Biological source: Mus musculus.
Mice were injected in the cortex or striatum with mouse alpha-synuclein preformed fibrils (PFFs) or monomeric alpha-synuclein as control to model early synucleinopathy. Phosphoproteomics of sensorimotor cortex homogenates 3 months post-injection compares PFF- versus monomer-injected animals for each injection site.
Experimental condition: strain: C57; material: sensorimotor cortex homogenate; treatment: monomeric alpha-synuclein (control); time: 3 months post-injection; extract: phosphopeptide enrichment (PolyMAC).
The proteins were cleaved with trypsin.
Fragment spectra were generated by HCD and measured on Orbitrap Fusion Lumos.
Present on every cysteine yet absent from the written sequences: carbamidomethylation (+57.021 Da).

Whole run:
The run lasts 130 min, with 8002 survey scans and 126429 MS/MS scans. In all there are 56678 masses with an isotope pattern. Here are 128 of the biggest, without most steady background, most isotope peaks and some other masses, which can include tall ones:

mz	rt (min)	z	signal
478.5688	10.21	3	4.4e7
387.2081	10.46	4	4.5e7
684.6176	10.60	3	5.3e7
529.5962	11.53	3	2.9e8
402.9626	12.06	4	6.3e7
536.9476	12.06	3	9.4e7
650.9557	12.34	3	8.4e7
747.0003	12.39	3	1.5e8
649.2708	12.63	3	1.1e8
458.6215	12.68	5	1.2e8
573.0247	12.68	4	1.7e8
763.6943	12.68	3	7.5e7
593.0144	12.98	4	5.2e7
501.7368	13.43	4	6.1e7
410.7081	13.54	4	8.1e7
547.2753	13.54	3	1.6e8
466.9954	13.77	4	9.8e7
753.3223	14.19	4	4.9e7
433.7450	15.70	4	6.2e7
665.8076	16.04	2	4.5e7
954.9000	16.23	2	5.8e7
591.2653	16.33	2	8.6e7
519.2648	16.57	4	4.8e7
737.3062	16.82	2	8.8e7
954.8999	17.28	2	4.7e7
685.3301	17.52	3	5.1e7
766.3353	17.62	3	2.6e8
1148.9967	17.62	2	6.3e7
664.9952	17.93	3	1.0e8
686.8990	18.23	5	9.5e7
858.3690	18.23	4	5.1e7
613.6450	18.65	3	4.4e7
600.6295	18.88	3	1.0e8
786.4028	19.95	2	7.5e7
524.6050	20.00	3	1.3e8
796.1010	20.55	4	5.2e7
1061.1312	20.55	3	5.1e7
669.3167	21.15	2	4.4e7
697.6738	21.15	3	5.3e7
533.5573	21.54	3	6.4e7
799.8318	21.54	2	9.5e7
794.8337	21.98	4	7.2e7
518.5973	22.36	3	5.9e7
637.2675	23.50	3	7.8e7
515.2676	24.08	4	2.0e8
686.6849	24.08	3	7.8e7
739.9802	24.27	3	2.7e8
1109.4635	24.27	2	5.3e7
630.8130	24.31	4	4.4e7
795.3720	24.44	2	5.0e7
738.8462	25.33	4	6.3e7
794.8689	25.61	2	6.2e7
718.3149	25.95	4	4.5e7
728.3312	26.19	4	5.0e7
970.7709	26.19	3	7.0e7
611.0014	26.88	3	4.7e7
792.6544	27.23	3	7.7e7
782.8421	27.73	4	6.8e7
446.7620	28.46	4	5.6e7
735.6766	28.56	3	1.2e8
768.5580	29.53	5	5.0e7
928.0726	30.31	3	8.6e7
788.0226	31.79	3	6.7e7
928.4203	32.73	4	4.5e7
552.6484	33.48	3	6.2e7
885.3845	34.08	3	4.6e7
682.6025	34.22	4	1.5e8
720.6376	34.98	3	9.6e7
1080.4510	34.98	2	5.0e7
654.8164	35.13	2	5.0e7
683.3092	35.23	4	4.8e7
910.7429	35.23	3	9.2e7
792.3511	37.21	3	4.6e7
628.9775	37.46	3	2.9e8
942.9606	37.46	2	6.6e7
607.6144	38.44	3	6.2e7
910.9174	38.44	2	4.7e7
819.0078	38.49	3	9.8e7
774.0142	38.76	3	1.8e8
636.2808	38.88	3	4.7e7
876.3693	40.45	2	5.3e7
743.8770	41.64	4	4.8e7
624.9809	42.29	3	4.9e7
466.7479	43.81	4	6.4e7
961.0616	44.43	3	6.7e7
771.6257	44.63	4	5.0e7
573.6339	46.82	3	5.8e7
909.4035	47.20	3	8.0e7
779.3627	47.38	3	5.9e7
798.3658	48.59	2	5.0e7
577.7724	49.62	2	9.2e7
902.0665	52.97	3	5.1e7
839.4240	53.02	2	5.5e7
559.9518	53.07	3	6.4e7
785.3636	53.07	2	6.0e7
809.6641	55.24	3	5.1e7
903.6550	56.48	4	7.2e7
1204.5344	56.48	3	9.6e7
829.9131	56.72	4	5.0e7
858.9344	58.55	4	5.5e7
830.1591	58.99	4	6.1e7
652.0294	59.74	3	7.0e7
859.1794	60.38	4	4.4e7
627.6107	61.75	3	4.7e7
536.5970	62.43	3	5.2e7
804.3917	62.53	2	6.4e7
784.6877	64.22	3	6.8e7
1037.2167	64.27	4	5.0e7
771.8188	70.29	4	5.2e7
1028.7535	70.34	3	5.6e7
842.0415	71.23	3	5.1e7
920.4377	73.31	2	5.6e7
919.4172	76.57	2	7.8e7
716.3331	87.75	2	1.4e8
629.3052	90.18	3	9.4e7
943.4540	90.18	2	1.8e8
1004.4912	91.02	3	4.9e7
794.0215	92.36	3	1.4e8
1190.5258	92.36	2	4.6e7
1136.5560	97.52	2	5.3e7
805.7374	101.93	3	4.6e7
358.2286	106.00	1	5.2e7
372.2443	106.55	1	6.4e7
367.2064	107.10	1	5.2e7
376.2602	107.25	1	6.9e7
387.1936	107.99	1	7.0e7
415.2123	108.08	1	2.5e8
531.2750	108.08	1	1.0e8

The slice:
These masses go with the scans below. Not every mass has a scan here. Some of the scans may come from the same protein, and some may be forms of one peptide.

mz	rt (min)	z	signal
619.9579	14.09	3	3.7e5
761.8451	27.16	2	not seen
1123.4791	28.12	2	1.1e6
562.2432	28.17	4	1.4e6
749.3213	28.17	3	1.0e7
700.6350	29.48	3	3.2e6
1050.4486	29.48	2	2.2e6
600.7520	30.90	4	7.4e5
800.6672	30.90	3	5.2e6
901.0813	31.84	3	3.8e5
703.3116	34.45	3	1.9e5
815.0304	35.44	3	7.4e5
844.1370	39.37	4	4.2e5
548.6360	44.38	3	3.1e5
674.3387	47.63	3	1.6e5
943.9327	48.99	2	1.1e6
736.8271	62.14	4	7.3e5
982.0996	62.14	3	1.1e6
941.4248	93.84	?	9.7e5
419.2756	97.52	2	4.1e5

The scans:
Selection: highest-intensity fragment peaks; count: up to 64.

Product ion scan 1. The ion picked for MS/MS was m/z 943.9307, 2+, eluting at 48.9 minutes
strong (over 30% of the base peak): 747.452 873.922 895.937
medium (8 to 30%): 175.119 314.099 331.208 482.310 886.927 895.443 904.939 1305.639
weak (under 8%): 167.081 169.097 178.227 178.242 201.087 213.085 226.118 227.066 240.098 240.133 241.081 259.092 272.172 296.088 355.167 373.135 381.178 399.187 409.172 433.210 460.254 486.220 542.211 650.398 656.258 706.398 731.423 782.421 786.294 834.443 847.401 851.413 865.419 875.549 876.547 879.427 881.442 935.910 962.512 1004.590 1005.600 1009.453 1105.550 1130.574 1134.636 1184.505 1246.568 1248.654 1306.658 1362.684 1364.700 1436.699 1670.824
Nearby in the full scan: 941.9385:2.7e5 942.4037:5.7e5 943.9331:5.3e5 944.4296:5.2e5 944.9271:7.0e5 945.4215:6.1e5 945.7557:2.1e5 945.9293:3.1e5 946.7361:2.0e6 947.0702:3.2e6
Assignments: 175.119 y1, 482.310 y4, 650.398 y6, 747.452 y7, 875.549 y8, 1004.590 y9, 227.066 b2-H3PO4, 314.099 b3-H3PO4, 542.211 b5-H3PO4, 656.258 b6-H3PO4, 373.135 int. NEE, 460.254 int. PPAPP, 876.547 y8 iso1
Best candidate: [Acetyl]-S[Phospho]DSLDNEEKPPAPPLR - 0.80; else [Acetyl]-SDS[Phospho]LDNEEKPPAPPLR - 0.15
Source protein: Serine/threonine-protein kinase PAK 3 (Pak3, Q61036)

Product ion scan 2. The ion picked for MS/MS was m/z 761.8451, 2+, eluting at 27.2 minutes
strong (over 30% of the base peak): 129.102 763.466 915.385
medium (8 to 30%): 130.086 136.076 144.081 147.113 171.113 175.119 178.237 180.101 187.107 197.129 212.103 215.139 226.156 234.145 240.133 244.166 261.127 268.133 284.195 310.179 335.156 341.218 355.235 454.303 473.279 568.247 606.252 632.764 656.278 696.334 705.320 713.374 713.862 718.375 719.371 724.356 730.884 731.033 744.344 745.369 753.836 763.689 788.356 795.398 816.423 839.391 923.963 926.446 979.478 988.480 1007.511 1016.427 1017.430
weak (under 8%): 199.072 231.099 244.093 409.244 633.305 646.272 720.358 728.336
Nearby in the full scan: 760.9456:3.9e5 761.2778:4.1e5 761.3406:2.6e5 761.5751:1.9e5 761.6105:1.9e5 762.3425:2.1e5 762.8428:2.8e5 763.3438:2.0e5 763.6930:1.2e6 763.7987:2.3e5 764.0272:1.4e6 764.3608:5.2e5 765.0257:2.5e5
Assignments: 147.113 y1, 244.166 y2, 171.113 b2, 284.195 b3, 355.235 b4, 454.303 b5, 129.102 y1-H2O, 130.086 y1-NH3, 226.156 y2-H2O
Best candidate: AVIAVGS[Phospho]LT[Phospho]CFPK - 0.80
Source protein: Transmembrane protein 131 (Tmem131, O70472), if the peptide is right

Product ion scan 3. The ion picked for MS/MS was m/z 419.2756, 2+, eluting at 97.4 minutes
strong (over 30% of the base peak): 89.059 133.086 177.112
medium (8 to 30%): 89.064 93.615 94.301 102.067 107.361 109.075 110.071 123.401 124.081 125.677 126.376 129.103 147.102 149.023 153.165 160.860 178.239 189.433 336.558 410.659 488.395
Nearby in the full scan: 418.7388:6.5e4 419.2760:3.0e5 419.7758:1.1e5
Assignments: 110.071 H immonium
Best candidate: KGIKVHR - 0.40
Source protein: Protein Jumonji (Jarid2, Q62315), if the peptide is right

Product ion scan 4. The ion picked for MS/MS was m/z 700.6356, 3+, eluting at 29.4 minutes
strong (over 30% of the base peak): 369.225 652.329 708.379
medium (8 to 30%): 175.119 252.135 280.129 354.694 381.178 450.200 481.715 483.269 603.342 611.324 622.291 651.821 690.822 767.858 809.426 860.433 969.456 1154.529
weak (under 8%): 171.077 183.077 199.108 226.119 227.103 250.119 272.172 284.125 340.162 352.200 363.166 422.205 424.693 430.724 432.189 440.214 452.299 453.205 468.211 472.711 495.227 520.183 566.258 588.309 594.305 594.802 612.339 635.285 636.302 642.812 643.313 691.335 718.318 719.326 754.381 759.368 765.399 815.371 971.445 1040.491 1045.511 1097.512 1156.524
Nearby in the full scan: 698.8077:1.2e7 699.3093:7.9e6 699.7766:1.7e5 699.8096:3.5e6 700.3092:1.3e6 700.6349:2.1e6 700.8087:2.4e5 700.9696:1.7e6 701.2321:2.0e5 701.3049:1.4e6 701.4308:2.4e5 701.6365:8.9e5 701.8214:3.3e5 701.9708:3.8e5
Assignments: 175.119 y1, 272.172 y2, 369.225 y3, 483.269 y4, 611.324 y5, 708.379 y6, 354.694 y6^2+, 809.426 y7, 969.456 y8, 1040.491 y9, 1097.512 y10, 1154.529 y11, 690.822 y13^2+, 719.326 y14^2+, 767.858 y15^2+, 352.200 y3-NH3, 594.305 y5-NH3, 183.077 b2-H3PO4, 280.129 b3-H3PO4, 381.178 b4-H3PO4, 468.211 b5-H3PO4, 622.291 b7-H3PO4, 199.108 int. PT, 226.119 int. PQ, 227.103 int. PE, 252.135 int. PGP, 284.125 int. GPE, 340.162 int. PQN, 440.214 int. PTSPG
Best candidate: [Acetyl]-AS[Phospho]PTSPGPEGGACTPQNPPR - 0.90; else [Acetyl]-ASPTS[Phospho]PGPEGGACTPQNPPR - 0.05
Source protein: Isoform 2 of Ankyrin-2 (Ank2, Q8C8R3-2)

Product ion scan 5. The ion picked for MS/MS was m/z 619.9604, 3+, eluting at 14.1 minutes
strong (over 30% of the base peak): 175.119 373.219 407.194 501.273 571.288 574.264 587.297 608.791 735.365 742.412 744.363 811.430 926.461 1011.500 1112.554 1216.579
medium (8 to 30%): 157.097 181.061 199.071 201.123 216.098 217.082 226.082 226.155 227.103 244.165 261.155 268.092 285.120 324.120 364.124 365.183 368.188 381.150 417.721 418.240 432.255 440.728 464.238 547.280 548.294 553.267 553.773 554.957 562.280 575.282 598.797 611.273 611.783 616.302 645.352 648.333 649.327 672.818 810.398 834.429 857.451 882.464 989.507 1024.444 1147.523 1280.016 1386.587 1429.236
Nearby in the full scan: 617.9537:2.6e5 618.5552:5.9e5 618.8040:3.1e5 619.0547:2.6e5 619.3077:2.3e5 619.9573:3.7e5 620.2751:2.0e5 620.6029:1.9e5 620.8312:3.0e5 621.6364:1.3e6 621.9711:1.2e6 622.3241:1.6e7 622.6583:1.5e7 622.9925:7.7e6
Assignments: 175.119 y1, 432.255 y3, 547.280 y4, 648.333 y5, 735.365 y6, 368.188 y6^2+, 834.429 y7, 417.721 y7^2+, 1024.444 b9, 1216.579 y11-H3PO4, 608.791 y11-H3PO4^2+, 672.818 y12-H3PO4^2+, 811.430 b8-H3PO4, 926.461 b9-H3PO4, 1112.554 b11-H3PO4, 587.297 prec-H3PO4^3+
Best candidate: KLSSQPS[Phospho]TDVSTDKER - 0.65; else KLSSQPST[Phospho]DVSTDKER - 0.35
Source protein: Biorientation of chromosomes in cell division protein 1-like 1 (Bod1l, E9Q6J5)

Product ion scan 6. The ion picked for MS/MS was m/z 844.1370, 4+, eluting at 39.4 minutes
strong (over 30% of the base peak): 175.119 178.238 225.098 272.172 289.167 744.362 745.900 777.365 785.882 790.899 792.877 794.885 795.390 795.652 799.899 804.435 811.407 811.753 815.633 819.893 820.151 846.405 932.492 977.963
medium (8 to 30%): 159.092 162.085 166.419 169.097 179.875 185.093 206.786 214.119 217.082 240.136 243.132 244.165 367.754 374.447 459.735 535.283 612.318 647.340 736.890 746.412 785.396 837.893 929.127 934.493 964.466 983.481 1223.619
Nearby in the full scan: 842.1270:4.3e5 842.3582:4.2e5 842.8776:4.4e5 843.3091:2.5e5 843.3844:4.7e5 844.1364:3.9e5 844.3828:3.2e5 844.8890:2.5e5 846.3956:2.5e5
Assignments: 175.119 y1, 272.172 y2, 804.435 y7, 932.492 y8, 535.283 y9^2+, 1223.619 y11, 612.318 y11^2+, 792.877 y14^2+, 225.098 b2, 846.405 b15-H3PO4^2+
Best candidate: HSGIQDSQKEQDLRS[Phospho]PPS[Phospho]PGHQSVQAFPR - 0.60; else HSGIQDS[Phospho]QKEQDLRSPPS[Phospho]PGHQSVQAFPR - 0.20
Source protein: Serine/threonine-protein kinase LMTK1 (Aatk, Q80YE4), if the peptide is right

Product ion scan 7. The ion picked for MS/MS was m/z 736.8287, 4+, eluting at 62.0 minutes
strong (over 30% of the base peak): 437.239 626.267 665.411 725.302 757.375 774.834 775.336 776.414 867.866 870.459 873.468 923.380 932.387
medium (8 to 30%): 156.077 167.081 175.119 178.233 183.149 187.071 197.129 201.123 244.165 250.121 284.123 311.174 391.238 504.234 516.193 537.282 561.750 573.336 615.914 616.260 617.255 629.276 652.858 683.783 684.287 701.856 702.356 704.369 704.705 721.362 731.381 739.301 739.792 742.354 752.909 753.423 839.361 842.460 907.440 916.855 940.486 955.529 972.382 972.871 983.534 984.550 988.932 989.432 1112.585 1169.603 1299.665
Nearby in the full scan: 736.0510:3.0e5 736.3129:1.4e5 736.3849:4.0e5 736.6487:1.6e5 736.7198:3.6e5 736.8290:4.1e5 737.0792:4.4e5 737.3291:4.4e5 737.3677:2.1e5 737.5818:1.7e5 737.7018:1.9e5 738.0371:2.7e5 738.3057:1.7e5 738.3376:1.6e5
Assignments: 175.119 y1, 504.234 y8^2+, 561.750 y9^2+, 626.267 y10^2+, 683.783 y11^2+, 916.855 y15^2+, 757.375 b7, 870.459 b8, 983.534 b9, 1112.585 b10, 1169.603 b11, 617.255 y10-H2O^2+, 725.302 y12-H3PO4^2+, 774.834 y13-H3PO4^2+, 839.361 y14-H3PO4^2+, 867.866 y15-H3PO4^2+, 932.387 y16-H3PO4^2+, 972.382 y16-H2O^2+, 972.871 y16-NH3^2+, 988.932 y17-H3PO4^2+, 842.460 a8, 187.071 int. EG, 516.193 int. PSESD, 629.276 int. PSESDL, 684.287 y11^2+ iso1, 775.336 y13-H3PO4^2+ iso1, 989.432 y17-H3PO4^2+ iso1
Best candidate: KLPSESDLLEGEVT[Phospho]DEDEEAEMSRR - 0.99
Source protein: Inactive phospholipase C-like protein 1 (Plcl1, Q3USB7)

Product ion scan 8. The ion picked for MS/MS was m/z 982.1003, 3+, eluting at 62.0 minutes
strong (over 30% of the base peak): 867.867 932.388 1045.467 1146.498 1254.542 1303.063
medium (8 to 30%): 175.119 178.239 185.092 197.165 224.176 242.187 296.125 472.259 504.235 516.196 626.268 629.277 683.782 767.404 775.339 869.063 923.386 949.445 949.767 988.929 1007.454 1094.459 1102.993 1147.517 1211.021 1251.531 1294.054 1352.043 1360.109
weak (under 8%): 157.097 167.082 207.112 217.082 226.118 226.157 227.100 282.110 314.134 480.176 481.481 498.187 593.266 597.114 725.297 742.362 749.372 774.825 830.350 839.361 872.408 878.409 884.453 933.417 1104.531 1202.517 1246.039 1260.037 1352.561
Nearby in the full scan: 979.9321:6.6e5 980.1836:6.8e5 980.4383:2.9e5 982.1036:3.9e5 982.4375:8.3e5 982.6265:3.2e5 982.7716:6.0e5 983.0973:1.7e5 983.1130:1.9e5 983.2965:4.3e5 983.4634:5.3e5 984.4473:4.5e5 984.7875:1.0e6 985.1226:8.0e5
Same neutral mass as scan 7, in a different charge state and at about the same time. Shared peaks include that scan's y1, y8^2+, y10^2+ and y11^2+.
Assignments: 175.119 y1, 749.372 y6, 878.409 y7, 1007.454 y8, 504.235 y8^2+, 1251.531 y10, 626.268 y10^2+, 683.782 y11^2+, 1094.459 y18^2+, 1352.043 y23^2+, 242.187 b2, 725.297 y12-H3PO4^2+, 774.825 y13-H3PO4^2+, 839.361 y14-H3PO4^2+, 867.867 y15-H3PO4^2+, 932.388 y16-H3PO4^2+, 988.929 y17-H3PO4^2+, 1045.467 y18-H3PO4^2+, 1102.993 y19-H3PO4^2+, 1146.498 y20-H3PO4^2+, 1211.021 y21-H3PO4^2+, 1254.542 y22-H3PO4^2+, 1303.063 y23-H3PO4^2+, 224.176 b2-H2O, 949.445 prec-H3PO4^3+, 157.097 int. PS-CO, 167.082 int. PS-H2O, 185.092 int. PS, 217.082 int. SE, 296.125 int. PSE-H2O, 314.134 int. PSE, 516.196 int. PSESD, 629.277 int. PSESDL
Best candidate: KLPSESDLLEGEVT[Phospho]DEDEEAEMSRR - 0.99
Source protein: Inactive phospholipase C-like protein 1 (Plcl1, Q3USB7)

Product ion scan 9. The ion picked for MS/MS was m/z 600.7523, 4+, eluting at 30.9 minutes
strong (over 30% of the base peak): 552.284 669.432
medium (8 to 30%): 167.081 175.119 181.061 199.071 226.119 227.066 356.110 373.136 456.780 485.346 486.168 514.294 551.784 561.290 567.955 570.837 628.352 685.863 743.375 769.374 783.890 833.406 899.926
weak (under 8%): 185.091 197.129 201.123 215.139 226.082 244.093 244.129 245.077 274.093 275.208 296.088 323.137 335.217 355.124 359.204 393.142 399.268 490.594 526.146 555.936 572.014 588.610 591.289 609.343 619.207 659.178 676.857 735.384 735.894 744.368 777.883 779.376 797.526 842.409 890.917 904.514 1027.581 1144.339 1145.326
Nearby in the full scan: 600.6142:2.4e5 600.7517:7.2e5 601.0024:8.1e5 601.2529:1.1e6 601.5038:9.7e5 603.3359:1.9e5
Assignments: 275.208 y2, 485.346 y4, 669.432 y6, 335.217 y6^2+, 797.526 y7, 399.268 y7^2+, 456.780 y8^2+, 1027.581 y9, 514.294 y9^2+, 570.837 y10^2+, 628.352 y11^2+, 685.863 y12^2+, 743.375 y13^2+, 244.093 b2, 373.136 b3, 619.207 b5, 676.857 y12-H2O^2+, 777.883 y14-H3PO4^2+, 842.409 y15-H3PO4^2+, 899.926 y16-H3PO4^2+, 226.082 b2-H2O, 227.066 b2-NH3, 355.124 b3-H2O, 356.110 b3-NH3, 486.168 b4-H2O, 167.081 int. PS-H2O, 185.091 int. PS, 244.129 int. DK, 245.077 int. DE
Best candidate: QDEMDES[Phospho]DDDLDDKPSPIKK - 0.99
Source protein: Arf-GAP with SH3 domain, ANK repeat and PH domain-containing protein 1 (Asap1, Q9QWY8)

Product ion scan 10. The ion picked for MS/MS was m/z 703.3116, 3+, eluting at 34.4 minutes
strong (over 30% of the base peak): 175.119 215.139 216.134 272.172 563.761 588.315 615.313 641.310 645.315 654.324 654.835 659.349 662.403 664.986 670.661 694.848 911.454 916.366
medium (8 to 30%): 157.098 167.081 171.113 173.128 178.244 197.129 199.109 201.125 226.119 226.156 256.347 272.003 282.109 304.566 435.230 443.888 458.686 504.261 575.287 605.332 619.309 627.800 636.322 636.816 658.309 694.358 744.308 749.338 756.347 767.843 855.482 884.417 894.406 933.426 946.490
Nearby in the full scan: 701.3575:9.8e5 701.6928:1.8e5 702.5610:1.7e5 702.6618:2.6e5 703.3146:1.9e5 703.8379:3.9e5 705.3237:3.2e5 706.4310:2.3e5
Assignments: 175.119 y1, 641.310 y5, 756.347 y6, 916.366 y7, 458.686 y7^2+, 563.761 y9^2+, 884.417 y15-H3PO4^2+, 627.800 b11-H3PO4^2+, 215.139 a2
Best candidate: ELSKEDLS[Phospho]PICDHSQNR - 0.70; else ELS[Phospho]KEDLSPICDHSQNR - 0.20
Source protein: Tyrosine-protein phosphatase non-receptor type 2 (Ptpn2, Q06180)

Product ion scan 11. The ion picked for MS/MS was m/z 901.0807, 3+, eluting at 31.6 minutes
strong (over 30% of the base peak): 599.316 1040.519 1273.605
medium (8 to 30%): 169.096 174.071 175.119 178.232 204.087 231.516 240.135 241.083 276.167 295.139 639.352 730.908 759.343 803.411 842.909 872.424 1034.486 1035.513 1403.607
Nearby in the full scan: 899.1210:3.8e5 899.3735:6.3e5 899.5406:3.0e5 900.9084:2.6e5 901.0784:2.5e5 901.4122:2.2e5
Assignments: 175.119 y1, 276.167 y2, 599.316 y5, 759.343 y6, 872.424 y7, 1040.519 y9, 240.135 b2-NH3, 169.096 int. PA
Best candidate: QKSSPVNNHSS[Phospho]PSQTPALCPPETR at M+2 - 0.25; else QKSS[Phospho]PVNNHSSPSQTPALCPPETR at M+2 - 0.25; else QKSSPVNNHSSPSQT[Phospho]PALCPPETR at M+2 - 0.20; else QKSSPVNNHSSPS[Phospho]QTPALCPPETR at M+2 - 0.05
Source protein: Centrosomal protein of 170 kDa (Cep170, Q6A065), if the peptide is right

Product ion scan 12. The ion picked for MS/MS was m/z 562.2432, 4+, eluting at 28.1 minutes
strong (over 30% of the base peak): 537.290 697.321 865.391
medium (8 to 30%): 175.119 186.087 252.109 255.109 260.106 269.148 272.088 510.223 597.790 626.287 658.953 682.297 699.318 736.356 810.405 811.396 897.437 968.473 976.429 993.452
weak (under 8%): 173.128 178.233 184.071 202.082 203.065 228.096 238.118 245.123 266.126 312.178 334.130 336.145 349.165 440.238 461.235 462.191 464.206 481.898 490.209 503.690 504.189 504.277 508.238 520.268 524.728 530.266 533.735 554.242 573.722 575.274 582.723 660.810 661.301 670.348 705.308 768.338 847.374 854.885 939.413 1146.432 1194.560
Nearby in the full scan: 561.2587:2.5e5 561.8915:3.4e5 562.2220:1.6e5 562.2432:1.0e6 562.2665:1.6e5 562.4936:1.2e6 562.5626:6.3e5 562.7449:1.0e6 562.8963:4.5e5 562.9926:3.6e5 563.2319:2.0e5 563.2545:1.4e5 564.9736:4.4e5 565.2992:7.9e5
Assignments: 175.119 y1, 312.178 y2, 440.238 y3, 537.290 y4, 269.148 y4^2+, 697.321 y5, 349.165 y5^2+, 810.405 y6, 897.437 y7, 968.473 y8, 1194.560 y10, 597.790 y10^2+, 186.087 b3, 520.268 y4-NH3, 660.810 y12-H3PO4^2+, 255.109 b4-H2O, 854.885 b18-H3PO4^2+, 184.071 int. GGS-H2O, 202.082 int. GGS, 266.126 int. QH
Best candidate: AGGSPASYHGS[Phospho]PEASLCPQHR - 0.80; else AGGS[Phospho]PASYHGSPEASLCPQHR - 0.15
Source protein: MKIAA1065 protein (Epn2, Q69ZS5)

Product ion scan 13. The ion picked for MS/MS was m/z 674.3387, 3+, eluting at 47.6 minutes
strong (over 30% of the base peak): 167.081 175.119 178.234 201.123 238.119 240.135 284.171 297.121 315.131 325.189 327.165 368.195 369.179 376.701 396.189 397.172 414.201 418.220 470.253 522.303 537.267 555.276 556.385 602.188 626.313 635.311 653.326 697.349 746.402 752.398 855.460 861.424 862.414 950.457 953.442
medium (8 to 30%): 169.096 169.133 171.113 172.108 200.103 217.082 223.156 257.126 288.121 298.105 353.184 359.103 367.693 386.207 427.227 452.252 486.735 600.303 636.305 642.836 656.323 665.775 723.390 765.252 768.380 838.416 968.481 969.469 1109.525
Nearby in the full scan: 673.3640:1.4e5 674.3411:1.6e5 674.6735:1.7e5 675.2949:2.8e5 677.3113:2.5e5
Assignments: -
Best candidate: no confident match

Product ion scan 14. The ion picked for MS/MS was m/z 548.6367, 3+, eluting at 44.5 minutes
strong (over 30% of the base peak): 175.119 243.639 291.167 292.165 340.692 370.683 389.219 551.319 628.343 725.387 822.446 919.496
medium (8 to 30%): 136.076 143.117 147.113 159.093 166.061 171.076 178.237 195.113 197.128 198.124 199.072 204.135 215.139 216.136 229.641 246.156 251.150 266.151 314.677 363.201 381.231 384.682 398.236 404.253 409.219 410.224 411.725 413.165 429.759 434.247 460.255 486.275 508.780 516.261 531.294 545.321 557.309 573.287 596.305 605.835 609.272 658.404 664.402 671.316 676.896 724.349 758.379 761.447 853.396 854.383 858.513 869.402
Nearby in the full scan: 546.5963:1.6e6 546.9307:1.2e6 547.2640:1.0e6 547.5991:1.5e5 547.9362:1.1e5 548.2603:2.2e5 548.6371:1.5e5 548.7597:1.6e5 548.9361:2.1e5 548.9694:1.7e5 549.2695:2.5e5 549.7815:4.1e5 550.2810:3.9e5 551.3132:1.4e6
Assignments: 175.119 y1, 266.151 y5^2+, 314.677 y6^2+, 363.201 y7^2+, 411.725 y8^2+, 460.255 y9^2+, 508.780 y10^2+, 557.309 y11^2+, 605.835 y12^2+, 434.247 b5, 531.294 b6, 628.343 b7, 725.387 b8, 822.446 b9, 919.496 b10, 292.165 int. PPP, 389.219 int. PPPP, 486.275 int. PPPPP
Best candidate: AAPPPPPPPPPPLGADR - 0.99
Source protein: Serine/threonine-protein phosphatase 2B catalytic subunit beta isoform (Ppp3cb, P48453)

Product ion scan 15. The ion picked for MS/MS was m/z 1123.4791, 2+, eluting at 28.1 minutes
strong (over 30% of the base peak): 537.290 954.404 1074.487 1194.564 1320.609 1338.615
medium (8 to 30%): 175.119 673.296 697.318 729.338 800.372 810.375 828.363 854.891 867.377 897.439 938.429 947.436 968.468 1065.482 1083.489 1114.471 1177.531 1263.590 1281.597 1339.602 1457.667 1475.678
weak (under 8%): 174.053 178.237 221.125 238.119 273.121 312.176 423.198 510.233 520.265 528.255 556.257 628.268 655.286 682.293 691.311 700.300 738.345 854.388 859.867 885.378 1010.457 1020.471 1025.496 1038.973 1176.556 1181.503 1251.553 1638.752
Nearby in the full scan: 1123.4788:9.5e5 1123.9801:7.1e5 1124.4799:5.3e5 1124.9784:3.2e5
Assignments: 175.119 y1, 312.176 y2, 537.290 y4, 697.318 y5, 897.439 y7, 968.468 y8, 1194.564 y10, 859.867 y14^2+, 273.121 b4, 691.311 b8, 828.363 b9, 885.378 b10, 520.265 y4-NH3, 1176.556 y10-H2O, 1177.531 y10-NH3, 1263.590 y11-H3PO4, 1320.609 y12-H3PO4, 1457.667 y13-H3PO4, 729.338 y13-H3PO4^2+, 854.388 y15-H3PO4^2+, 938.429 y17-H3PO4^2+, 1010.457 y19-H3PO4^2+, 1038.973 y20-H3PO4^2+, 423.198 b6-H2O, 510.233 b7-H2O, 673.296 b8-H2O, 867.377 b10-H2O, 954.404 b11-H3PO4, 1251.553 b14-H3PO4, 800.372 a9, 1074.487 prec-H3PO4^2+, 1114.471 prec-H2O^2+, 854.891 y15-H3PO4^2+ iso1
Best candidate: AGGSPASYHGS[Phospho]PEASLCPQHR - 0.85; else AGGSPAS[Phospho]YHGSPEASLCPQHR - 0.15
Source protein: MKIAA1065 protein (Epn2, Q69ZS5)

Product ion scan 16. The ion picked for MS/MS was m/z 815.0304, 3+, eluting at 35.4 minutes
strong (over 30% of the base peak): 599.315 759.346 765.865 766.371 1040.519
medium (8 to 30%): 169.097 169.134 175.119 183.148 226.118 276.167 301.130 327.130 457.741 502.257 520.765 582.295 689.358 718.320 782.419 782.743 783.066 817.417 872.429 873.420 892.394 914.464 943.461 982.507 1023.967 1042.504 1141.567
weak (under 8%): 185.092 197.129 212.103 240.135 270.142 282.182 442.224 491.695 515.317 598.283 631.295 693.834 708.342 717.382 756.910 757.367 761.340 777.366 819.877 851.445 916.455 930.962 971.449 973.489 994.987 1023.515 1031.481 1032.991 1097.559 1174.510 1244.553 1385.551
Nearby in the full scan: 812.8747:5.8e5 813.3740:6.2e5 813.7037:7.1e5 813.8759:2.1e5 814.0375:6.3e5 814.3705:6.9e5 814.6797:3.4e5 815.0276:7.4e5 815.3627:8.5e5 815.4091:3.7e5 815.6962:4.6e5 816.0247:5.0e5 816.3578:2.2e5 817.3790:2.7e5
Assignments: 175.119 y1, 276.167 y2, 502.257 y4, 599.315 y5, 759.346 y6, 872.429 y7, 943.461 y8, 1040.519 y9, 520.765 y9^2+, 1141.567 y10, 718.320 b7-H3PO4, 892.394 b9-H3PO4, 1385.551 b13-H2O, 169.097 int. PA, 169.134 int. PV-CO, 185.092 int. SP, 197.129 int. PV, 270.142 int. TPA, 282.182 int. PAL
Best candidate: SS[Phospho]PVNNHSSPSQTPALCPPETR - 0.40; else SSPVNNHSS[Phospho]PSQTPALCPPETR - 0.30; else S[Phospho]SPVNNHSSPSQTPALCPPETR - 0.10; else SSPVNNHS[Phospho]SPSQTPALCPPETR - 0.10
Source protein: Centrosomal protein of 170 kDa (Cep170, Q6A065)

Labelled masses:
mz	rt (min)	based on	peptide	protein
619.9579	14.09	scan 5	KLSSQPS[Phospho]TDVSTDKER (site uncertain)	Bod1l
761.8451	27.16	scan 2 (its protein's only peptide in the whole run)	AVIAVGS[Phospho]LT[Phospho]CFPK (uncertain)	Tmem131, if the peptide is right (rests on one peptide)
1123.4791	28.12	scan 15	AGGSPASYHGS[Phospho]PEASLCPQHR (site uncertain)	Epn2
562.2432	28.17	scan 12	AGGSPASYHGS[Phospho]PEASLCPQHR (site uncertain)	Epn2
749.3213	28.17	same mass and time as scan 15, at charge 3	AGGSPASYHGS[Phospho]PEASLCPQHR (site uncertain)	Epn2
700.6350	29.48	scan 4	[Acetyl]-AS[Phospho]PTSPGPEGGACTPQNPPR (site uncertain)	Ank2
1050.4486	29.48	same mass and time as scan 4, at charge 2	[Acetyl]-AS[Phospho]PTSPGPEGGACTPQNPPR (site uncertain)	Ank2
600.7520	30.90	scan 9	QDEMDES[Phospho]DDDLDDKPSPIKK	Asap1
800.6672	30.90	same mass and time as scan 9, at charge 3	QDEMDES[Phospho]DDDLDDKPSPIKK	Asap1
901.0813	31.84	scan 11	QKSSPVNNHSS[Phospho]PSQTPALCPPETR at M+2 (only a guess)	Cep170, if the peptide is right
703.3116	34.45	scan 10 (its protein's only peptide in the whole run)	ELSKEDLS[Phospho]PICDHSQNR (site uncertain)	Ptpn2 (rests on one peptide)
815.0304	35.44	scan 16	SS[Phospho]PVNNHSSPSQTPALCPPETR (site uncertain)	Cep170
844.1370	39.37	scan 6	HSGIQDSQKEQDLRS[Phospho]PPS[Phospho]PGHQSVQAFPR (uncertain)	Aatk, if the peptide is right
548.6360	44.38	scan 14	AAPPPPPPPPPPLGADR	Ppp3cb
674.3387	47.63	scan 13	unlabelled	-
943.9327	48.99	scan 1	[Acetyl]-S[Phospho]DSLDNEEKPPAPPLR (site uncertain)	Pak3
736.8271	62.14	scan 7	KLPSESDLLEGEVT[Phospho]DEDEEAEMSRR	Plcl1
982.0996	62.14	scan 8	KLPSESDLLEGEVT[Phospho]DEDEEAEMSRR	Plcl1
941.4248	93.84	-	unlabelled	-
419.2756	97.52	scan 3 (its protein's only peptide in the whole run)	KGIKVHR (only a guess)	Jarid2, if the peptide is right (rests on one peptide)